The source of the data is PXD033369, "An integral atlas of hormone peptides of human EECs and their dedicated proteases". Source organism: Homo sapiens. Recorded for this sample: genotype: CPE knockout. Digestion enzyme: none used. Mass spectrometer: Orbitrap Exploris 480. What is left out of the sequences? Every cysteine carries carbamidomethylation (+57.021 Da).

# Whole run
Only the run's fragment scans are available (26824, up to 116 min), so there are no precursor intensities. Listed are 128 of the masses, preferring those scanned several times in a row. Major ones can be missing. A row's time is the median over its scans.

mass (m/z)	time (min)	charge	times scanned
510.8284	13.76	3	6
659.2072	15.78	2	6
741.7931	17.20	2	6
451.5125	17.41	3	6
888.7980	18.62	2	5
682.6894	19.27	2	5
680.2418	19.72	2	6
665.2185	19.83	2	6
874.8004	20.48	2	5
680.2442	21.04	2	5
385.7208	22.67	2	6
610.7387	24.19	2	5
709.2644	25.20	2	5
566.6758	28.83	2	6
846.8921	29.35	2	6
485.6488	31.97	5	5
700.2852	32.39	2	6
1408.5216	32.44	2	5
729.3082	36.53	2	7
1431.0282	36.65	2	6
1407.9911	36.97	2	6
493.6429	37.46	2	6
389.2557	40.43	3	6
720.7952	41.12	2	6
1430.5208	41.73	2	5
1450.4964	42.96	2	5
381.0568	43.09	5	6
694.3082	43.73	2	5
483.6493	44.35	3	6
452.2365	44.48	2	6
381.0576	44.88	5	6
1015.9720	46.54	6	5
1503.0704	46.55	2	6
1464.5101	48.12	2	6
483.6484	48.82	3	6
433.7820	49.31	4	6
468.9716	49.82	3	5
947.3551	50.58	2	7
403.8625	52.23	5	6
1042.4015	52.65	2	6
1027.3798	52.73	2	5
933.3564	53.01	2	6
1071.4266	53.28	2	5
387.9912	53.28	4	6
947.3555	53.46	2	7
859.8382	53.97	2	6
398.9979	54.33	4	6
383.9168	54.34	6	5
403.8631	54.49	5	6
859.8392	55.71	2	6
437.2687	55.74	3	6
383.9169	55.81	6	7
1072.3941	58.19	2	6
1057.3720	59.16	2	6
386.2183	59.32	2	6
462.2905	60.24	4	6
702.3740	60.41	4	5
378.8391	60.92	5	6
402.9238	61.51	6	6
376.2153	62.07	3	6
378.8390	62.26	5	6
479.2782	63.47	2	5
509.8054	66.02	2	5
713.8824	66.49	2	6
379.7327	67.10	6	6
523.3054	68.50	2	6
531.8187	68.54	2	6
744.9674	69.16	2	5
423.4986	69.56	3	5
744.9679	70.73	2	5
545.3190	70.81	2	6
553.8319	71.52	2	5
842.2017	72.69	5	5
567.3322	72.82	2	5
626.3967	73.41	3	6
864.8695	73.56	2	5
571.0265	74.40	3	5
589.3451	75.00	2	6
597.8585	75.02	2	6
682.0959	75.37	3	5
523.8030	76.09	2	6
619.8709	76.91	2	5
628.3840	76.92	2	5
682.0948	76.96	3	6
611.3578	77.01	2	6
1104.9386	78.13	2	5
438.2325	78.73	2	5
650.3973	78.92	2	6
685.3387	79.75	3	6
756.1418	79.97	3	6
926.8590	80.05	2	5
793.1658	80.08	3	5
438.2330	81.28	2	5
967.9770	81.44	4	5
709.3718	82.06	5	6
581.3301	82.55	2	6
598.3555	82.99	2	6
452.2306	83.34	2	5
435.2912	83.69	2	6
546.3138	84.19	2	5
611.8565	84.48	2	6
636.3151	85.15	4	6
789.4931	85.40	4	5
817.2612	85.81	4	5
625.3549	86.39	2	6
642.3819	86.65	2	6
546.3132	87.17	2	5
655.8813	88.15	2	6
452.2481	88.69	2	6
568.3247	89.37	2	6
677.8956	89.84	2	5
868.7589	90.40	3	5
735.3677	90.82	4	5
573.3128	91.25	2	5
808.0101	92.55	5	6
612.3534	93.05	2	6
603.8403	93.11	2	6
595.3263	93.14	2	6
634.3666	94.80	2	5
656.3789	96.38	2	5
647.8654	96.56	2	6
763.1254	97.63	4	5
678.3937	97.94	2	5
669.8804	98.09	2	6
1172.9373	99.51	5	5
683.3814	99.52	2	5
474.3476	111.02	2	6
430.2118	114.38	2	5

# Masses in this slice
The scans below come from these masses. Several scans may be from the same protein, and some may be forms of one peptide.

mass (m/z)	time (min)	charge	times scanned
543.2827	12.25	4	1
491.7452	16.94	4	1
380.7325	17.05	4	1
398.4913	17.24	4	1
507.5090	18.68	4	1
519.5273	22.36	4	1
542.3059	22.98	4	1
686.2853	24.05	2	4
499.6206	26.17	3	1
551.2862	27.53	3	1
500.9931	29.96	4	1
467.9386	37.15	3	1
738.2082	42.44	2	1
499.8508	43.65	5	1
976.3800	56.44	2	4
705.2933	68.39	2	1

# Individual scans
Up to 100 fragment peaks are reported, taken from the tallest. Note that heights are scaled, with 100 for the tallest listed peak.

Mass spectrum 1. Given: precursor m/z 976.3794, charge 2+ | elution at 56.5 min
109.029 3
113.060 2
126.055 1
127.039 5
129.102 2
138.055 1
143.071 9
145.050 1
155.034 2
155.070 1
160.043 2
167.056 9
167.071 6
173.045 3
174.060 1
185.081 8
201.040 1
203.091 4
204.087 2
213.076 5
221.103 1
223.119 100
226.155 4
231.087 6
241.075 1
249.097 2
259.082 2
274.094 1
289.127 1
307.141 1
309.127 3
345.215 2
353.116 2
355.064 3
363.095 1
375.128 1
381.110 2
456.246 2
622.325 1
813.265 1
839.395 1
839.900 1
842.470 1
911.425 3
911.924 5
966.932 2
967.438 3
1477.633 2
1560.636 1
Ions assigned: nothing assigned
Candidates: none found

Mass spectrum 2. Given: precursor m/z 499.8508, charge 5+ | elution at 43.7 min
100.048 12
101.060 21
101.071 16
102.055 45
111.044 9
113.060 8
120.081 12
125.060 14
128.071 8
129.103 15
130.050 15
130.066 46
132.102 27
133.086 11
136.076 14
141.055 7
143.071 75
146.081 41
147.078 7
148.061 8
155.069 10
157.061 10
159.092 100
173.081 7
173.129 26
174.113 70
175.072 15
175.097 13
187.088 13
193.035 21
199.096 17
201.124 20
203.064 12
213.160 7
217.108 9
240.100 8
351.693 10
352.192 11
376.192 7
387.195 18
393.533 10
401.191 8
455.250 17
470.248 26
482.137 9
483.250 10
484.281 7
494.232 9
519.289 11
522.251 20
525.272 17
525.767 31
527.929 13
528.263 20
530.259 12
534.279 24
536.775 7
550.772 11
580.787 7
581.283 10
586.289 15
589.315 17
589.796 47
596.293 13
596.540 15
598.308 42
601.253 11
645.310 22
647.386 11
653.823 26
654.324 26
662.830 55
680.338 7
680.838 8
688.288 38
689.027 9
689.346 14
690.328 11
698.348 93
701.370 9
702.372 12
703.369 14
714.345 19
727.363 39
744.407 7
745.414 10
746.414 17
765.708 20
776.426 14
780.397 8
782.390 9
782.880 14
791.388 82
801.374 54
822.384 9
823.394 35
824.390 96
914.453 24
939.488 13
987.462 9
Ions assigned:
Imm-W: 159.09
y11(2+): 698.35
y12(2+): 791.39
y10(2+): 662.83
b7: 801.37
y9-NH3(2+): 589.80
Imm-E: 102.06
y9(2+): 598.31
y17(3+): 727.36
y8-NH3(2+): 525.77
y10-H2O(2+)+i: 654.32
y10-H2O(2+): 653.82
y7(2+): 470.25
a2: 173.13
b8: 914.45
y8(2+): 534.28
b2: 201.12
y12(3+)+i: 528.26
y18(3+): 765.71
y8-H2O(2+): 525.27
Imm-Q: 101.07
y1-H2O: 129.10
b10(2+): 586.29
Imm-Y: 136.08
y12-NH3(2+): 782.88
y11-H2O(2+): 689.35
y6: 776.43
y7: 939.49
y12(3+): 527.93
b9(2+): 550.77
y5: 647.39
y4: 519.29
y12-H2O(2+): 782.39
y16(3+): 689.03
b7(2+): 401.19
int VI: 213.16
Candidates: {"LSDDDRVIWAEQQYEKERSK": 0.99}
Source protein: Neuroendocrine convertase 1 (PCSK1, P29120)

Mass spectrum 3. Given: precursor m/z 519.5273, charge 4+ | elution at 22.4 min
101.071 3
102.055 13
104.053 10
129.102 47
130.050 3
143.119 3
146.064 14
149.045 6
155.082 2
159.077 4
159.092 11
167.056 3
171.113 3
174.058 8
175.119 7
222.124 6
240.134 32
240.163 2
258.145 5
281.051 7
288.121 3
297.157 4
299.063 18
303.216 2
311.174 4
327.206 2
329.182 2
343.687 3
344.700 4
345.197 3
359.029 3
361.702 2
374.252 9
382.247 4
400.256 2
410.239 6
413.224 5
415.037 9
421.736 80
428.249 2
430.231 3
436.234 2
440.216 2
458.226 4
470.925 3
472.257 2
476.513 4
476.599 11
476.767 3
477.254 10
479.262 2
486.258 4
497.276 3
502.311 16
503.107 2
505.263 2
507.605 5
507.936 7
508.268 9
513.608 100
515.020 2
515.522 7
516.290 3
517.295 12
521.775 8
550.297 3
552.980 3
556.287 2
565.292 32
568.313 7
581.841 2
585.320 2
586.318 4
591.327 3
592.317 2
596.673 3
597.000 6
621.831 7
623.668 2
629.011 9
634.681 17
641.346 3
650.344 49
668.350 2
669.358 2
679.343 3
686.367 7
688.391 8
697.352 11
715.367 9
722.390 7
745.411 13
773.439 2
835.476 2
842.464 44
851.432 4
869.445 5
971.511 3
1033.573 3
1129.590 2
Ions assigned:
b7(2+): 421.74
b7: 842.46
b2-H2O: 240.13
y13(2+): 745.41
a1: 102.06
b6-NH3: 697.35
b8-H2O(2+): 477.25
b16(3+): 629.01
b5-H2O: 568.31
b2: 258.15
b7-NH3(2+): 413.22
b4: 458.23
int KEA-H2O: 311.17
b8(2+): 486.26
b5: 586.32
a4: 430.23
b8: 971.51
y13(3+): 497.28
Imm-Q: 101.07
b14(2+): 835.48
precursor-H2O(4+): 515.02
b4-H2O: 440.22
int KEA: 329.18
Candidates: {"EKEAKQKELSEKQLSQAT": 0.80, "something else": 0.20}
Source protein: Lysine--tRNA ligase (KARS1, Q15046), if the peptide is right

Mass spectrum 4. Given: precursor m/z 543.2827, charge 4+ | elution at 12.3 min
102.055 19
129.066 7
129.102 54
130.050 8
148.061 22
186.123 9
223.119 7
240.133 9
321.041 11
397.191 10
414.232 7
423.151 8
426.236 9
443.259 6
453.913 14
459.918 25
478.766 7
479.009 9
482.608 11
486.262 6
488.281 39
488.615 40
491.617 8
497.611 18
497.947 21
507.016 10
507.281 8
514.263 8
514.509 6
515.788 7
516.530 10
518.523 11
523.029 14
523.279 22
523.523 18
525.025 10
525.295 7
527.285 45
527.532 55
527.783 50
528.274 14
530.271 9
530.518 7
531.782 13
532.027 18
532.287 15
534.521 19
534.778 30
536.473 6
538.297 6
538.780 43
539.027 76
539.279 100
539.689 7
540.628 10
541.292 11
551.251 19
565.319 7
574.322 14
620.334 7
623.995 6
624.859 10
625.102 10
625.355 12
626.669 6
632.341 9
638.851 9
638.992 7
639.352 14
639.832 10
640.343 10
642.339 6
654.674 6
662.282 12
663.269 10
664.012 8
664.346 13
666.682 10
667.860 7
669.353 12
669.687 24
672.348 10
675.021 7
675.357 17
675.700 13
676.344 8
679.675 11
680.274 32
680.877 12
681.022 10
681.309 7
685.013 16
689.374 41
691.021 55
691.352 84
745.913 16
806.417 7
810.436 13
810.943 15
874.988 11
Ions assigned:
precursor-NH3(4+)+i: 539.28
y17(3+)+i: 691.35
precursor-NH3(4+): 539.03
y17(3+): 691.02
precursor-CH4SO(4+)+i: 527.53
a2: 129.10
precursor-CH4SO(4+)+2i: 527.78
precursor-CH4SO(4+): 527.29
precursor-H2O(4+): 538.78
b12(2+): 689.37
b12(3+): 459.92
y1: 148.06
b13(3+)+i: 497.95
y4: 551.25
Imm-E: 102.06
b13(3+): 497.61
b13(2+): 745.91
b14(2+)+i: 810.94
b10(2+): 574.32
b14(2+): 810.44
y5-H2O: 662.28
b14(3+): 540.63
y6(2+): 397.19
y5-NH3: 663.27
b11(2+): 638.85
b11(3+): 426.24
b16(3+): 632.34
y1-H2O: 130.05
y3: 423.15
b4: 414.23
b10-H2O(2+): 565.32
b17(3+): 675.02
b5-NH3: 525.30
int GKEK: 443.26
Candidates: {"VGKEKGKYKEETIEKM[+15.9949]QE": 0.99}
Source protein: Large ribosomal subunit protein uL24 (RPL26, P61254)

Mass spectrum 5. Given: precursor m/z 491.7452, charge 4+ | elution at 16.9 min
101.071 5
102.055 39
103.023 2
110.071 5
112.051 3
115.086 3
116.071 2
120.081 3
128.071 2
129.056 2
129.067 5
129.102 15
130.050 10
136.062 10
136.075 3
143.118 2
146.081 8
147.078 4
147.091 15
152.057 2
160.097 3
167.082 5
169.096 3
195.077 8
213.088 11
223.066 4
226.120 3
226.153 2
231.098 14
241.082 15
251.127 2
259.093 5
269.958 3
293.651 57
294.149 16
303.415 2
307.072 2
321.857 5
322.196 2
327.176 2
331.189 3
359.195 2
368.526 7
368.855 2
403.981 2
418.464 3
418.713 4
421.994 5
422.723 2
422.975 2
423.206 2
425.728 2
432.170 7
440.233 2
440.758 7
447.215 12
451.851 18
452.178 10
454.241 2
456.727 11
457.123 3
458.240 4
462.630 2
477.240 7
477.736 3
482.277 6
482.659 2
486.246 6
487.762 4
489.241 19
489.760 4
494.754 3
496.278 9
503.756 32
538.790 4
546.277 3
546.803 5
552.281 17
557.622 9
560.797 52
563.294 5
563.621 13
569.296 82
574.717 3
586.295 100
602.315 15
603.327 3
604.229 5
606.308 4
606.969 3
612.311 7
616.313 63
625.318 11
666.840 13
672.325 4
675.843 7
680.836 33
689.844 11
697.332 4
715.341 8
Ions assigned:
y5: 586.30
y14(3+): 569.30
b10-H2O(2+): 616.31
y5(2+): 293.65
a1: 102.06
b11-H2O(2+): 680.84
b8-H2O(2+): 503.76
y4: 489.24
b9-H2O(2+): 552.28
b2-H2O: 241.08
a2: 231.10
b14(3+): 563.62
b7-H2O(2+): 447.22
b11(2+): 689.84
b10(2+): 625.32
y1-NH3: 130.05
y6: 715.34
y15(3+): 612.31
int DRLP: 482.28
y1-H2O: 129.07
b2: 259.09
Imm-Q: 101.07
y6-H2O: 697.33
y1: 147.08
int PQ: 226.12
Candidates: {"EEPQRDRLPQEPGREQ": 0.90}
Source protein: Golgi membrane protein 1 (GOLM1, Q8NBJ4)

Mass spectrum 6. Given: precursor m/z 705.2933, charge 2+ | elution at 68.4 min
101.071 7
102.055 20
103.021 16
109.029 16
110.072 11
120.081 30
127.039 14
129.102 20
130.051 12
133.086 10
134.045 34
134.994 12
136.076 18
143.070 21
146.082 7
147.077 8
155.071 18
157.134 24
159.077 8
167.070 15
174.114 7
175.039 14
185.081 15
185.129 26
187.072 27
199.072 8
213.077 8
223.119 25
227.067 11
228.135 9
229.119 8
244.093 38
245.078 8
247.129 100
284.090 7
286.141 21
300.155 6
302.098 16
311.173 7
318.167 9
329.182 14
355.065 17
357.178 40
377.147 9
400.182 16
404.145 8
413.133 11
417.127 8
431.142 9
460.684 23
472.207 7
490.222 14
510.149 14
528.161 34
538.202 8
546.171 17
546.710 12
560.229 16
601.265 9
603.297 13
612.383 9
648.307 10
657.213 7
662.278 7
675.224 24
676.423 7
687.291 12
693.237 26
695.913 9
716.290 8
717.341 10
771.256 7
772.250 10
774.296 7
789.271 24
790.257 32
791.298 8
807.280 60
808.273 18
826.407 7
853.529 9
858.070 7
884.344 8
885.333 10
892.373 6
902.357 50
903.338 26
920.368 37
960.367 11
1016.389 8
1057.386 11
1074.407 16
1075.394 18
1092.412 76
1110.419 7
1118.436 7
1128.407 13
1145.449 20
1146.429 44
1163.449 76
Ions assigned:
y2: 247.13
b10: 1092.41
b11: 1163.45
b7: 807.28
b8-H2O: 902.36
b11-NH3: 1146.43
int LGDA: 357.18
int GDA: 244.09
b8: 920.37
y1: 134.05
b5-H2O: 528.16
b7-NH3: 790.26
Imm-F: 120.08
int GE: 187.07
int AL: 185.13
b6: 693.24
b8-NH3: 903.34
int AL-CO: 157.13
b7-H2O: 789.27
b6-H2O: 675.22
int LGD: 286.14
a1: 102.06
b11-H2O: 1145.45
b10-NH3: 1075.39
b5: 546.17
int NLGD: 400.18
b3: 302.10
b10-H2O: 1074.41
y6: 603.30
b9-NH3: 960.37
b2-H2O: 227.07
b4-H2O: 413.13
y7: 717.34
b4: 431.14
y3: 318.17
int NL: 228.14
int DFN: 377.15
int DGED: 417.13
b2: 245.08
y2-H2O: 229.12
int GE-CO: 159.08
y5-H2O: 472.21
b3-H2O: 284.09
a8: 892.37
y3-H2O: 300.16
Candidates: {"EDGEDFNLGDALD": 0.99}
Source protein: Keratin, type I cytoskeletal 18 (KRT18, P05783) (or a close relative)

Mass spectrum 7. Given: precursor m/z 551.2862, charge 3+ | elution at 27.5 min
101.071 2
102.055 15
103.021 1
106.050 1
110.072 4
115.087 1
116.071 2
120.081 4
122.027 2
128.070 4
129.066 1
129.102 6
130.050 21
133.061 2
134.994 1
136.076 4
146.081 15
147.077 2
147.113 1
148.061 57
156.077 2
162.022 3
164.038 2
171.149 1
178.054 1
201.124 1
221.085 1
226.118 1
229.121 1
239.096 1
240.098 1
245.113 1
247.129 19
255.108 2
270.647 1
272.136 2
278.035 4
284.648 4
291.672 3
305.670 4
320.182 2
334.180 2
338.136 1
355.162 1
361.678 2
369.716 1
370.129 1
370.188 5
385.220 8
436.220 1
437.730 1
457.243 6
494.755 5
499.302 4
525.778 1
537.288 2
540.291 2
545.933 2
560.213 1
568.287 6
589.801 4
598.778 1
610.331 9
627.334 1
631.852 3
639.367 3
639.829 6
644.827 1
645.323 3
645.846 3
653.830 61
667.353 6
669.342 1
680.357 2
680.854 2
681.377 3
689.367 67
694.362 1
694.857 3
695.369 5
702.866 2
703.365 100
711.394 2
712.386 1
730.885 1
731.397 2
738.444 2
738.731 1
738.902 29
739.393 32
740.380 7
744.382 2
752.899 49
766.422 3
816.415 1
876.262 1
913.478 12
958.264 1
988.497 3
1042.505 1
Ions assigned:
b12(2+): 703.37
b11(2+): 653.83
y1: 148.06
b13(2+): 752.90
y1-H2O: 130.05
y2: 247.13
Imm-E: 102.06
y8: 913.48
b5: 610.33
b3: 385.22
y8(2+): 457.24
int PGREQV: 667.35
int PGREQ: 568.29
b6(2+): 370.19
b5(2+): 305.67
b10(2+): 589.80
b12-NH3(2+): 694.86
b13-NH3(2+): 744.38
b2: 272.14
Imm-Q: 101.07
b6-NH3(2+): 361.68
b2-NH3: 255.11
int PQ: 226.12
y7: 816.42
b12-H2O(2+): 694.36
y2-H2O: 229.12
b11-H2O(2+): 644.83
int PQE: 355.16
Candidates: {"DRLPQEPGREQVVE": 0.99}
Source protein: Golgi membrane protein 1 (GOLM1, Q8NBJ4)

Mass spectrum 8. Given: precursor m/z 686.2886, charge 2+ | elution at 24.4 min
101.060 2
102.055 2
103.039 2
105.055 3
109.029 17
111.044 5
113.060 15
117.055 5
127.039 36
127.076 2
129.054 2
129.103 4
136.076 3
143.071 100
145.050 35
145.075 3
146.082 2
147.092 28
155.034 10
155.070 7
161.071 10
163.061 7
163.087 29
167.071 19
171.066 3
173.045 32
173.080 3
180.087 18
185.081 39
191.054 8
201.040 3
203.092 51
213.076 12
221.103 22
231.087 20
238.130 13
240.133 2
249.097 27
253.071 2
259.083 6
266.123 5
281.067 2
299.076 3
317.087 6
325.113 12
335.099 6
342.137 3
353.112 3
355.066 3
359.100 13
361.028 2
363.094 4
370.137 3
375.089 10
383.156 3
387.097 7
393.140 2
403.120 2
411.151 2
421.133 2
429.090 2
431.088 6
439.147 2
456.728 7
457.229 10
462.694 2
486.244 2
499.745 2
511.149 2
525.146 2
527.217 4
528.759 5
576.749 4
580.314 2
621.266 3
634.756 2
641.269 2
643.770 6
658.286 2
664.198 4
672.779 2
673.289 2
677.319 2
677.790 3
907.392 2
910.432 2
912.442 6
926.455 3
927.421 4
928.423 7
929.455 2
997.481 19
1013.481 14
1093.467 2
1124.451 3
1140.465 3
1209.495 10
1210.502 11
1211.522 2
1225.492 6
Ions assigned: nothing assigned
Candidates: no confident match

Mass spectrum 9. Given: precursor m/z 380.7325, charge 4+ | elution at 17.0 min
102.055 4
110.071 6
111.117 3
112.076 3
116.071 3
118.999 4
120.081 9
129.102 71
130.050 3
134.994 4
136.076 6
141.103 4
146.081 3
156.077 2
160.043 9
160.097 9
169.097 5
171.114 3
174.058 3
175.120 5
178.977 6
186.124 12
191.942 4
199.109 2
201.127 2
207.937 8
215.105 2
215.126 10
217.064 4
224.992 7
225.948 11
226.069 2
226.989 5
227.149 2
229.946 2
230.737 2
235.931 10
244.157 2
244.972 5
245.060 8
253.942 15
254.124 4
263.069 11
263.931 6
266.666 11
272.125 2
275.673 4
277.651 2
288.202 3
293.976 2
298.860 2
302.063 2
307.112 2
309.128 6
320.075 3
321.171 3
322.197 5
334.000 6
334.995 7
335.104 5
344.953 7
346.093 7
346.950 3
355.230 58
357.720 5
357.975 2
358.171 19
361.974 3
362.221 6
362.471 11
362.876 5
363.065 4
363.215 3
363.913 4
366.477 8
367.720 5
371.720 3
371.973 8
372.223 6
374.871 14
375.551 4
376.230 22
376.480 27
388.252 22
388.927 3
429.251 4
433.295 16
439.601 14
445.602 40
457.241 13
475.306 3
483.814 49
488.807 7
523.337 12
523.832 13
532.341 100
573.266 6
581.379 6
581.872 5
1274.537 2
Ions assigned:
y9(2+): 532.34
y9(3+): 355.23
y8(2+): 483.81
y12(3+): 445.60
precursor-NH3(4+): 376.48
y10(3+): 388.25
precursor-H2O(4+): 376.23
b4: 358.17
y7(2+): 433.30
y9-NH3(2+): 523.83
b5: 457.24
b2: 186.12
y9-H2O(2+): 523.34
y13(4+): 366.48
y5: 581.38
y1: 175.12
y10(2+): 581.87
b2-NH3: 169.10
y2: 288.20
int PT-CO: 171.11
y8-NH3(2+): 475.31
b6(2+): 277.65
int PT: 199.11
int GDV: 272.13
int DV: 215.11
Candidates: {"GKGDVPTKRPPVLR": 0.99}
Source protein: Large ribosomal subunit protein eL8 (RPL7A, P62424)

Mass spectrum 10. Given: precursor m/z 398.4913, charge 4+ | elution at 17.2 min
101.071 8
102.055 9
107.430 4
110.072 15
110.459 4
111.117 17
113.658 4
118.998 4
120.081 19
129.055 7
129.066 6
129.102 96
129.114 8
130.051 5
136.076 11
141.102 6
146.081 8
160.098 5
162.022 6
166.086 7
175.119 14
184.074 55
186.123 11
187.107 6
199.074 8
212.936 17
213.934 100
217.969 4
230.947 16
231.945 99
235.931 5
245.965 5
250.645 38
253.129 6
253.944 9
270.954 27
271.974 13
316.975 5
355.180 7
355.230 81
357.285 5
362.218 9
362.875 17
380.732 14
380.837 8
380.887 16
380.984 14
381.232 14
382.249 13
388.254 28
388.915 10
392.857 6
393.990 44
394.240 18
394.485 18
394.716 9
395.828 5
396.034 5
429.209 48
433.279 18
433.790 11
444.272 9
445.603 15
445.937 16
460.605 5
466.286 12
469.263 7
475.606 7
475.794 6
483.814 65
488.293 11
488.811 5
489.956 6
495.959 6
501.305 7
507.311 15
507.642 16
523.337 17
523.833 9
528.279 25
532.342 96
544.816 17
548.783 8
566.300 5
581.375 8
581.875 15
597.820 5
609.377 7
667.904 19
Against scan 9, this peptide measures about 71.04 Da heavier. The peaks in common include scan 9's y1, y5, y8(2+), y9(2+), y9(3+), y10(2+), y10(3+) and y12(3+). Shifted by that mass: that scan's b4 to 429.21 (b5 here), b5 to 528.28 (b6 here).
Ions assigned:
y9(2+): 532.34
y9(3+): 355.23
y8(2+): 483.81
b5: 429.21
precursor-H2O(4+): 393.99
y10(3+): 388.25
b6: 528.28
b3-H2O(2+): 120.08
y12(2+): 667.90
precursor-NH3(4+): 394.24
y9-H2O(2+): 523.34
y14(3+)+i: 507.64
y12(3+)+i: 445.94
y12(3+): 445.60
y14(3+): 507.31
y10(2+): 581.88
y14(4+)+i: 380.98
y1: 175.12
y14(4+)+2i: 381.23
y14(4+): 380.73
y9-NH3(2+): 523.83
a2: 101.07
y5: 581.38
Imm-R: 129.11
b8-NH3(2+): 355.18
b2: 129.07
Candidates: {"AGKGDVPTKRPPVLR": 0.99}
Source protein: Large ribosomal subunit protein eL8 (RPL7A, P62424)

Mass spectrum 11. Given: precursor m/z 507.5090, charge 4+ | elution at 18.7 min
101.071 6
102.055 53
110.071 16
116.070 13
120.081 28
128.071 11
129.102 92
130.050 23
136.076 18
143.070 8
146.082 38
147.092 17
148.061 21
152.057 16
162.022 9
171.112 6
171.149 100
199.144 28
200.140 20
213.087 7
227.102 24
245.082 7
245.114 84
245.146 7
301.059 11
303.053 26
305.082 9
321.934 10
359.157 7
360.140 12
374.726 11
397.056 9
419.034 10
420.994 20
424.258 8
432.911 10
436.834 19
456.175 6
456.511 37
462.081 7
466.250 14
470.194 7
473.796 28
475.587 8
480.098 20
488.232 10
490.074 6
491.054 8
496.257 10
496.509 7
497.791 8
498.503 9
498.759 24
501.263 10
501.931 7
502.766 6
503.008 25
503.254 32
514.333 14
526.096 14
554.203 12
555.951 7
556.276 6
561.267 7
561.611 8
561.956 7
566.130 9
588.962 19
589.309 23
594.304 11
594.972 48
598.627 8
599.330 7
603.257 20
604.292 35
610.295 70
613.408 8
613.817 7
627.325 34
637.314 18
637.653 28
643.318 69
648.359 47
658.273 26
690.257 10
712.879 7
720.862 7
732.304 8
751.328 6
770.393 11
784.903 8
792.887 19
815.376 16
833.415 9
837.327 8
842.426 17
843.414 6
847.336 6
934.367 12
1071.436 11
Ions assigned:
a2: 171.15
y2: 245.11
y16(3+): 610.30
y17(3+): 643.32
Imm-E: 102.06
b16(3+): 594.97
b12(2+): 648.36
b17(3+): 627.33
precursor-NH3(4+): 503.25
Imm-F: 120.08
b2: 199.14
b9(2+): 473.80
y11(2+): 658.27
precursor-H2O(4+): 503.01
y2-H2O: 227.10
y1-H2O: 130.05
y1: 148.06
int AK: 200.14
y5: 603.26
Imm-H: 110.07
y14(2+): 815.38
y8: 934.37
y3: 360.14
b14(2+): 770.39
y4: 488.23
y6: 732.30
b13(3+): 475.59
b6: 613.41
int DKD: 359.16
int DP: 213.09
b13(2+): 712.88
y13(2+): 751.33
int VA: 171.11
y7: 847.34
Candidates: {"VVAKKSVPHFSDEDKDPE": 0.99}
Source protein: Neuroendocrine protein 7B2 (SCG5, P05408)

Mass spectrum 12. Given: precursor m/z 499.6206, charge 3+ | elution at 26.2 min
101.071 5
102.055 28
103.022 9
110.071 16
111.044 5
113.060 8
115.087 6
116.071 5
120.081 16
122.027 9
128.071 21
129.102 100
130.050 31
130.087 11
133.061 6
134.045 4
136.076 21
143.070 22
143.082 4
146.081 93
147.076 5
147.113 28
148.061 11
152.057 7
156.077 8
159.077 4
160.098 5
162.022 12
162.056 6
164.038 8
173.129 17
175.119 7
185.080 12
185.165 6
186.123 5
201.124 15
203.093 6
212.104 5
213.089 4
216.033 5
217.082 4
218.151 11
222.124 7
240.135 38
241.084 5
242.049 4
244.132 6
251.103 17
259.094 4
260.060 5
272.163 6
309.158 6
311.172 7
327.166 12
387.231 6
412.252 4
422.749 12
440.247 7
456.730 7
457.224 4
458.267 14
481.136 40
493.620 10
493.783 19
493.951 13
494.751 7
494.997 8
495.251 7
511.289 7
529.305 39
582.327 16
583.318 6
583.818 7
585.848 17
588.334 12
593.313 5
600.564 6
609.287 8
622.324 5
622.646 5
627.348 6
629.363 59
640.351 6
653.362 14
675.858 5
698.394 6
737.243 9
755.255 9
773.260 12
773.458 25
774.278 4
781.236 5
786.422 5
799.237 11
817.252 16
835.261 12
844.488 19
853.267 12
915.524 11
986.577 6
Ions assigned:
y1-H2O: 129.10
y13(2+): 629.36
y11(2+): 529.31
b2: 240.14
y1: 147.11
Imm-E: 102.06
y7: 773.46
y8: 844.49
y10(2+): 493.78
y12(2+): 585.85
b6: 582.33
y2-NH3: 201.12
y9(2+): 458.27
b7: 653.36
precursor-NH3(3+): 493.95
y8(2+): 422.75
y5: 588.33
b3: 327.17
y1-NH3: 130.09
y9: 915.52
y2: 218.15
precursor-H2O(3+): 493.62
b12(2+): 583.82
b4: 440.25
b2-H2O: 222.12
b5: 511.29
y7(2+): 387.23
b13(2+): 640.35
y10: 986.58
int SLA: 272.16
b3-H2O: 309.16
Imm-Q: 101.07
Candidates: {"[-17.0265]-QKSLAAAAGKQELAK": 0.99}
Source protein: Somatostatin (SST, P61278)

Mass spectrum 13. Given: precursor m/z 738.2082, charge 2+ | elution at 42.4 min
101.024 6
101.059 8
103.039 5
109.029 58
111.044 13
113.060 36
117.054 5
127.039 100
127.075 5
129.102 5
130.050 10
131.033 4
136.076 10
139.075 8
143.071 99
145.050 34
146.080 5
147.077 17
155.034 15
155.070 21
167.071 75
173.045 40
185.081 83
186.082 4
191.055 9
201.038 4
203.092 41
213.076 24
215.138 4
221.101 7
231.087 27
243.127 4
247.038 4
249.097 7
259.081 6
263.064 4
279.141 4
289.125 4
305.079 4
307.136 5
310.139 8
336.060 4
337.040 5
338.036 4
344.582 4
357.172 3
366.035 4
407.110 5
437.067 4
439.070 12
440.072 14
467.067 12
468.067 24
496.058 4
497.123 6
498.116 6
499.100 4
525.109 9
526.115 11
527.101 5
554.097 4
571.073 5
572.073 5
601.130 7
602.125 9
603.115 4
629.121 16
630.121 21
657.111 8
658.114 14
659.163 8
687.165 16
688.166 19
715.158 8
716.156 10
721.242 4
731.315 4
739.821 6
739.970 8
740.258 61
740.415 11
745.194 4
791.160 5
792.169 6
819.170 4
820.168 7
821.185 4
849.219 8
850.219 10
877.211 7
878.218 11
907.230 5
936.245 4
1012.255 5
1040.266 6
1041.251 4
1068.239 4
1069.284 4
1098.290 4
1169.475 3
Ions assigned: nothing assigned
Candidates: unknown

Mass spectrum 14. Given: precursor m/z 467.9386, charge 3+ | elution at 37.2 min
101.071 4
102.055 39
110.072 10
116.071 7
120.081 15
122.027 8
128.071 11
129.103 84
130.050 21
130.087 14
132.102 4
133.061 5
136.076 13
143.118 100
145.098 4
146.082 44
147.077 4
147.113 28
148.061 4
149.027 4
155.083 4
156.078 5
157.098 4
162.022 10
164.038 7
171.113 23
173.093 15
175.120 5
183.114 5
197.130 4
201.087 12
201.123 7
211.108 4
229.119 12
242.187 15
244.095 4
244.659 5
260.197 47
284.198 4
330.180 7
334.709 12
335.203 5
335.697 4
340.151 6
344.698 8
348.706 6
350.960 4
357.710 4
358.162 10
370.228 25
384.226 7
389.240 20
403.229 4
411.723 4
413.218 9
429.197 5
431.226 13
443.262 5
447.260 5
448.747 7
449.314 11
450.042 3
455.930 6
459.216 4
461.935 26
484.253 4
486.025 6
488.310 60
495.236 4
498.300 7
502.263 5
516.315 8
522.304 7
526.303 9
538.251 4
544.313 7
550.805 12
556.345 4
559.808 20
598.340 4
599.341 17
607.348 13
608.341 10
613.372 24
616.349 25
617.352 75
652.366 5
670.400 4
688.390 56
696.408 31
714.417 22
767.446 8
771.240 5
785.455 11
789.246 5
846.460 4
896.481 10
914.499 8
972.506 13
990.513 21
Ions assigned:
a2: 143.12
y1-H2O: 129.10
y5: 617.35
y4: 488.31
y6: 688.39
y2: 260.20
Imm-E: 102.06
b8-H2O: 696.41
y1: 147.11
precursor-H2O(3+): 461.94
y12(2+): 616.35
b7: 613.37
b2: 171.11
b8: 714.42
y10: 990.51
y3: 389.24
y11(2+): 559.81
y5-H2O: 599.34
y2-H2O: 242.19
int TA: 173.09
y1-NH3: 130.09
y12-H2O(2+): 607.35
y10-H2O: 972.51
y11-H2O(2+): 550.81
int AE: 201.09
int EV: 229.12
b9: 785.46
int EVE: 358.16
b10-H2O: 896.48
y6(2+): 344.70
b9-H2O: 767.45
b10: 914.50
b9-H2O(2+): 384.23
int KGSG: 330.18
int EV-CO: 201.12
b10-H2O(2+): 448.75
int EVE-H2O: 340.15
b8-H2O(2+): 348.71
int AEVE: 429.20
y4(2+): 244.66
y6-H2O(2+): 335.70
int EV-H2O: 211.11
b6: 556.35
int TA-CO: 145.10
b8(2+): 357.71
b3: 284.20
int TA-H2O: 155.08
y8: 846.46
Candidates: {"GLIKGSGTAEVELK": 0.99}
Source protein: Pyruvate kinase PKM (PKM, P14618)

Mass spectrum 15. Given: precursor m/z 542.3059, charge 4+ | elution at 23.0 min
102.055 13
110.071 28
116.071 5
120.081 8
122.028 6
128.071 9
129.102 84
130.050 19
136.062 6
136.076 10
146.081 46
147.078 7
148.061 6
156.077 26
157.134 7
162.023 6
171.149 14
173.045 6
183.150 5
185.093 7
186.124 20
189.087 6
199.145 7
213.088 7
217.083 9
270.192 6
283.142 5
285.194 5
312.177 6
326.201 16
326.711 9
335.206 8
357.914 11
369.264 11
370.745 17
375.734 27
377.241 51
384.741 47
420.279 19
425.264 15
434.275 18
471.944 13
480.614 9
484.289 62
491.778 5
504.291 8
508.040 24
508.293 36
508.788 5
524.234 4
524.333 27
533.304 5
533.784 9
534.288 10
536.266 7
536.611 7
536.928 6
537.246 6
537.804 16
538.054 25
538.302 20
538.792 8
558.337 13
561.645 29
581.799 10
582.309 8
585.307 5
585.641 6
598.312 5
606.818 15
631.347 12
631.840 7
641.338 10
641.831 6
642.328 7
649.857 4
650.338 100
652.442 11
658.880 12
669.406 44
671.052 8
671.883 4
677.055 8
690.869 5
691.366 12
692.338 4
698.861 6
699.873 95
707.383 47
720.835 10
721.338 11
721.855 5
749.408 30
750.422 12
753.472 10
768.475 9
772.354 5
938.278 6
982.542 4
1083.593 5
Ions assigned:
y11(2+): 650.34
y12(2+): 699.87
b4: 484.29
y6(2+): 377.24
b7(2+): 384.74
b6: 669.41
y13(2+): 749.41
y15(3+): 561.65
Imm-H: 110.07
y4: 524.33
b7-H2O(2+): 375.73
y1: 156.08
precursor-NH3(4+): 538.05
int GK: 186.12
precursor-NH3(4+)+i: 538.30
b8(2+): 434.28
b6-H2O(2+): 326.20
precursor-H2O(4+): 537.80
y3: 425.26
y10(2+): 606.82
int VV-CO: 171.15
Imm-E: 102.06
y12-NH3(2+): 691.37
b3: 369.26
y9-NH3(2+)+i: 534.29
y6: 753.47
b12-NH3(2+): 641.34
int SE: 217.08
b7: 768.48
y9-NH3(2+): 533.78
b18(3+): 671.05
b6(2+): 335.21
int VV: 199.15
y11-NH3(2+)+i: 642.33
y11-NH3(2+): 641.83
b2: 270.19
y2: 312.18
b13-NH3(2+): 698.86
int SE-CO: 189.09
y10-NH3(2+): 598.31
y9: 1083.59
y12-H2O(2+): 690.87
y8(2+): 491.78
b10-H2O(2+): 533.30
int GKV: 285.19
y8: 982.54
b12(2+): 649.86
Candidates: {"RIVDGKVVSETNDTKVLRH": 0.99}
Source protein: Keratin, type I cytoskeletal 18 (KRT18, P05783) (or a close relative)

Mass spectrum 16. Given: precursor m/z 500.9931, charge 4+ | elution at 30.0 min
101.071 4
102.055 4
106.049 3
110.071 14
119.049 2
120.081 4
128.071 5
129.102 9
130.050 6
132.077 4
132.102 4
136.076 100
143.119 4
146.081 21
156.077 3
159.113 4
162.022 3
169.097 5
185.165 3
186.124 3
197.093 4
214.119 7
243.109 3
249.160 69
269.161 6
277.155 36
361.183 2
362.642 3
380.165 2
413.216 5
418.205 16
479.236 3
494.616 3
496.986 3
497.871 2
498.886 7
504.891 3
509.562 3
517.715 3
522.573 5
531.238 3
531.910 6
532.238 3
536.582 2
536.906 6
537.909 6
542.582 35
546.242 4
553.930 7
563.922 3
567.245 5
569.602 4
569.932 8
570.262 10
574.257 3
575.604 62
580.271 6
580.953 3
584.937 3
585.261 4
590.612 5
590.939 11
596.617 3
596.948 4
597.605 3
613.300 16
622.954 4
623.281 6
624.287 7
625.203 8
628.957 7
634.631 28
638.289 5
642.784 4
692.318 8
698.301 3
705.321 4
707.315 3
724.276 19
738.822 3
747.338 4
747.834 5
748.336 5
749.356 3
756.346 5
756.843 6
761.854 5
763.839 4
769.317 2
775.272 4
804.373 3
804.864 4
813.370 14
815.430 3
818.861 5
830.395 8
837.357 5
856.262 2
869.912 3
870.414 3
Ions assigned: nothing assigned
Candidates: unidentified

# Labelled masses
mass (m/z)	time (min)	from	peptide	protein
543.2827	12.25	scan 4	VGKEKGKYKEETIEKM[+15.9949]QE	RPL26
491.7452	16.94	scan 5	EEPQRDRLPQEPGREQ	GOLM1
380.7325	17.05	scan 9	GKGDVPTKRPPVLR	RPL7A
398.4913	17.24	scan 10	AGKGDVPTKRPPVLR	RPL7A
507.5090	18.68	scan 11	VVAKKSVPHFSDEDKDPE	SCG5
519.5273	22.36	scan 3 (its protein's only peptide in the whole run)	EKEAKQKELSEKQLSQAT (uncertain)	KARS1, if the peptide is right (rests on one peptide)
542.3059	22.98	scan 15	RIVDGKVVSETNDTKVLRH	KRT18 (or a close relative)
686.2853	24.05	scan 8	not assigned	-
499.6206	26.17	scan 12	[-17.0265]-QKSLAAAAGKQELAK	SST
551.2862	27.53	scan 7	DRLPQEPGREQVVE	GOLM1
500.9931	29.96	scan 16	not assigned	-
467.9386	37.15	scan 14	GLIKGSGTAEVELK	PKM
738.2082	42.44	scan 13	not assigned	-
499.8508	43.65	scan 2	LSDDDRVIWAEQQYEKERSK	PCSK1
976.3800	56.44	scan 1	not assigned	-
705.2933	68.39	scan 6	EDGEDFNLGDALD	KRT18 (or a close relative)

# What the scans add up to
- Scans 5 and 7: 2 peptides of Golgi membrane protein 1 (GOLM1, Q8NBJ4). These scans cover residues 263-281 of its 401 residues.
- Scans 6 and 15: 2 peptides of Keratin, type I cytoskeletal 18 (KRT18, P05783). These scans cover residues 385-397 and 412-430 of its 430 residues.
- Scans 9 and 10: 2 peptides of Large ribosomal subunit protein eL8 (RPL7A, P62424). These scans cover residues 123-137 of its 266 residues.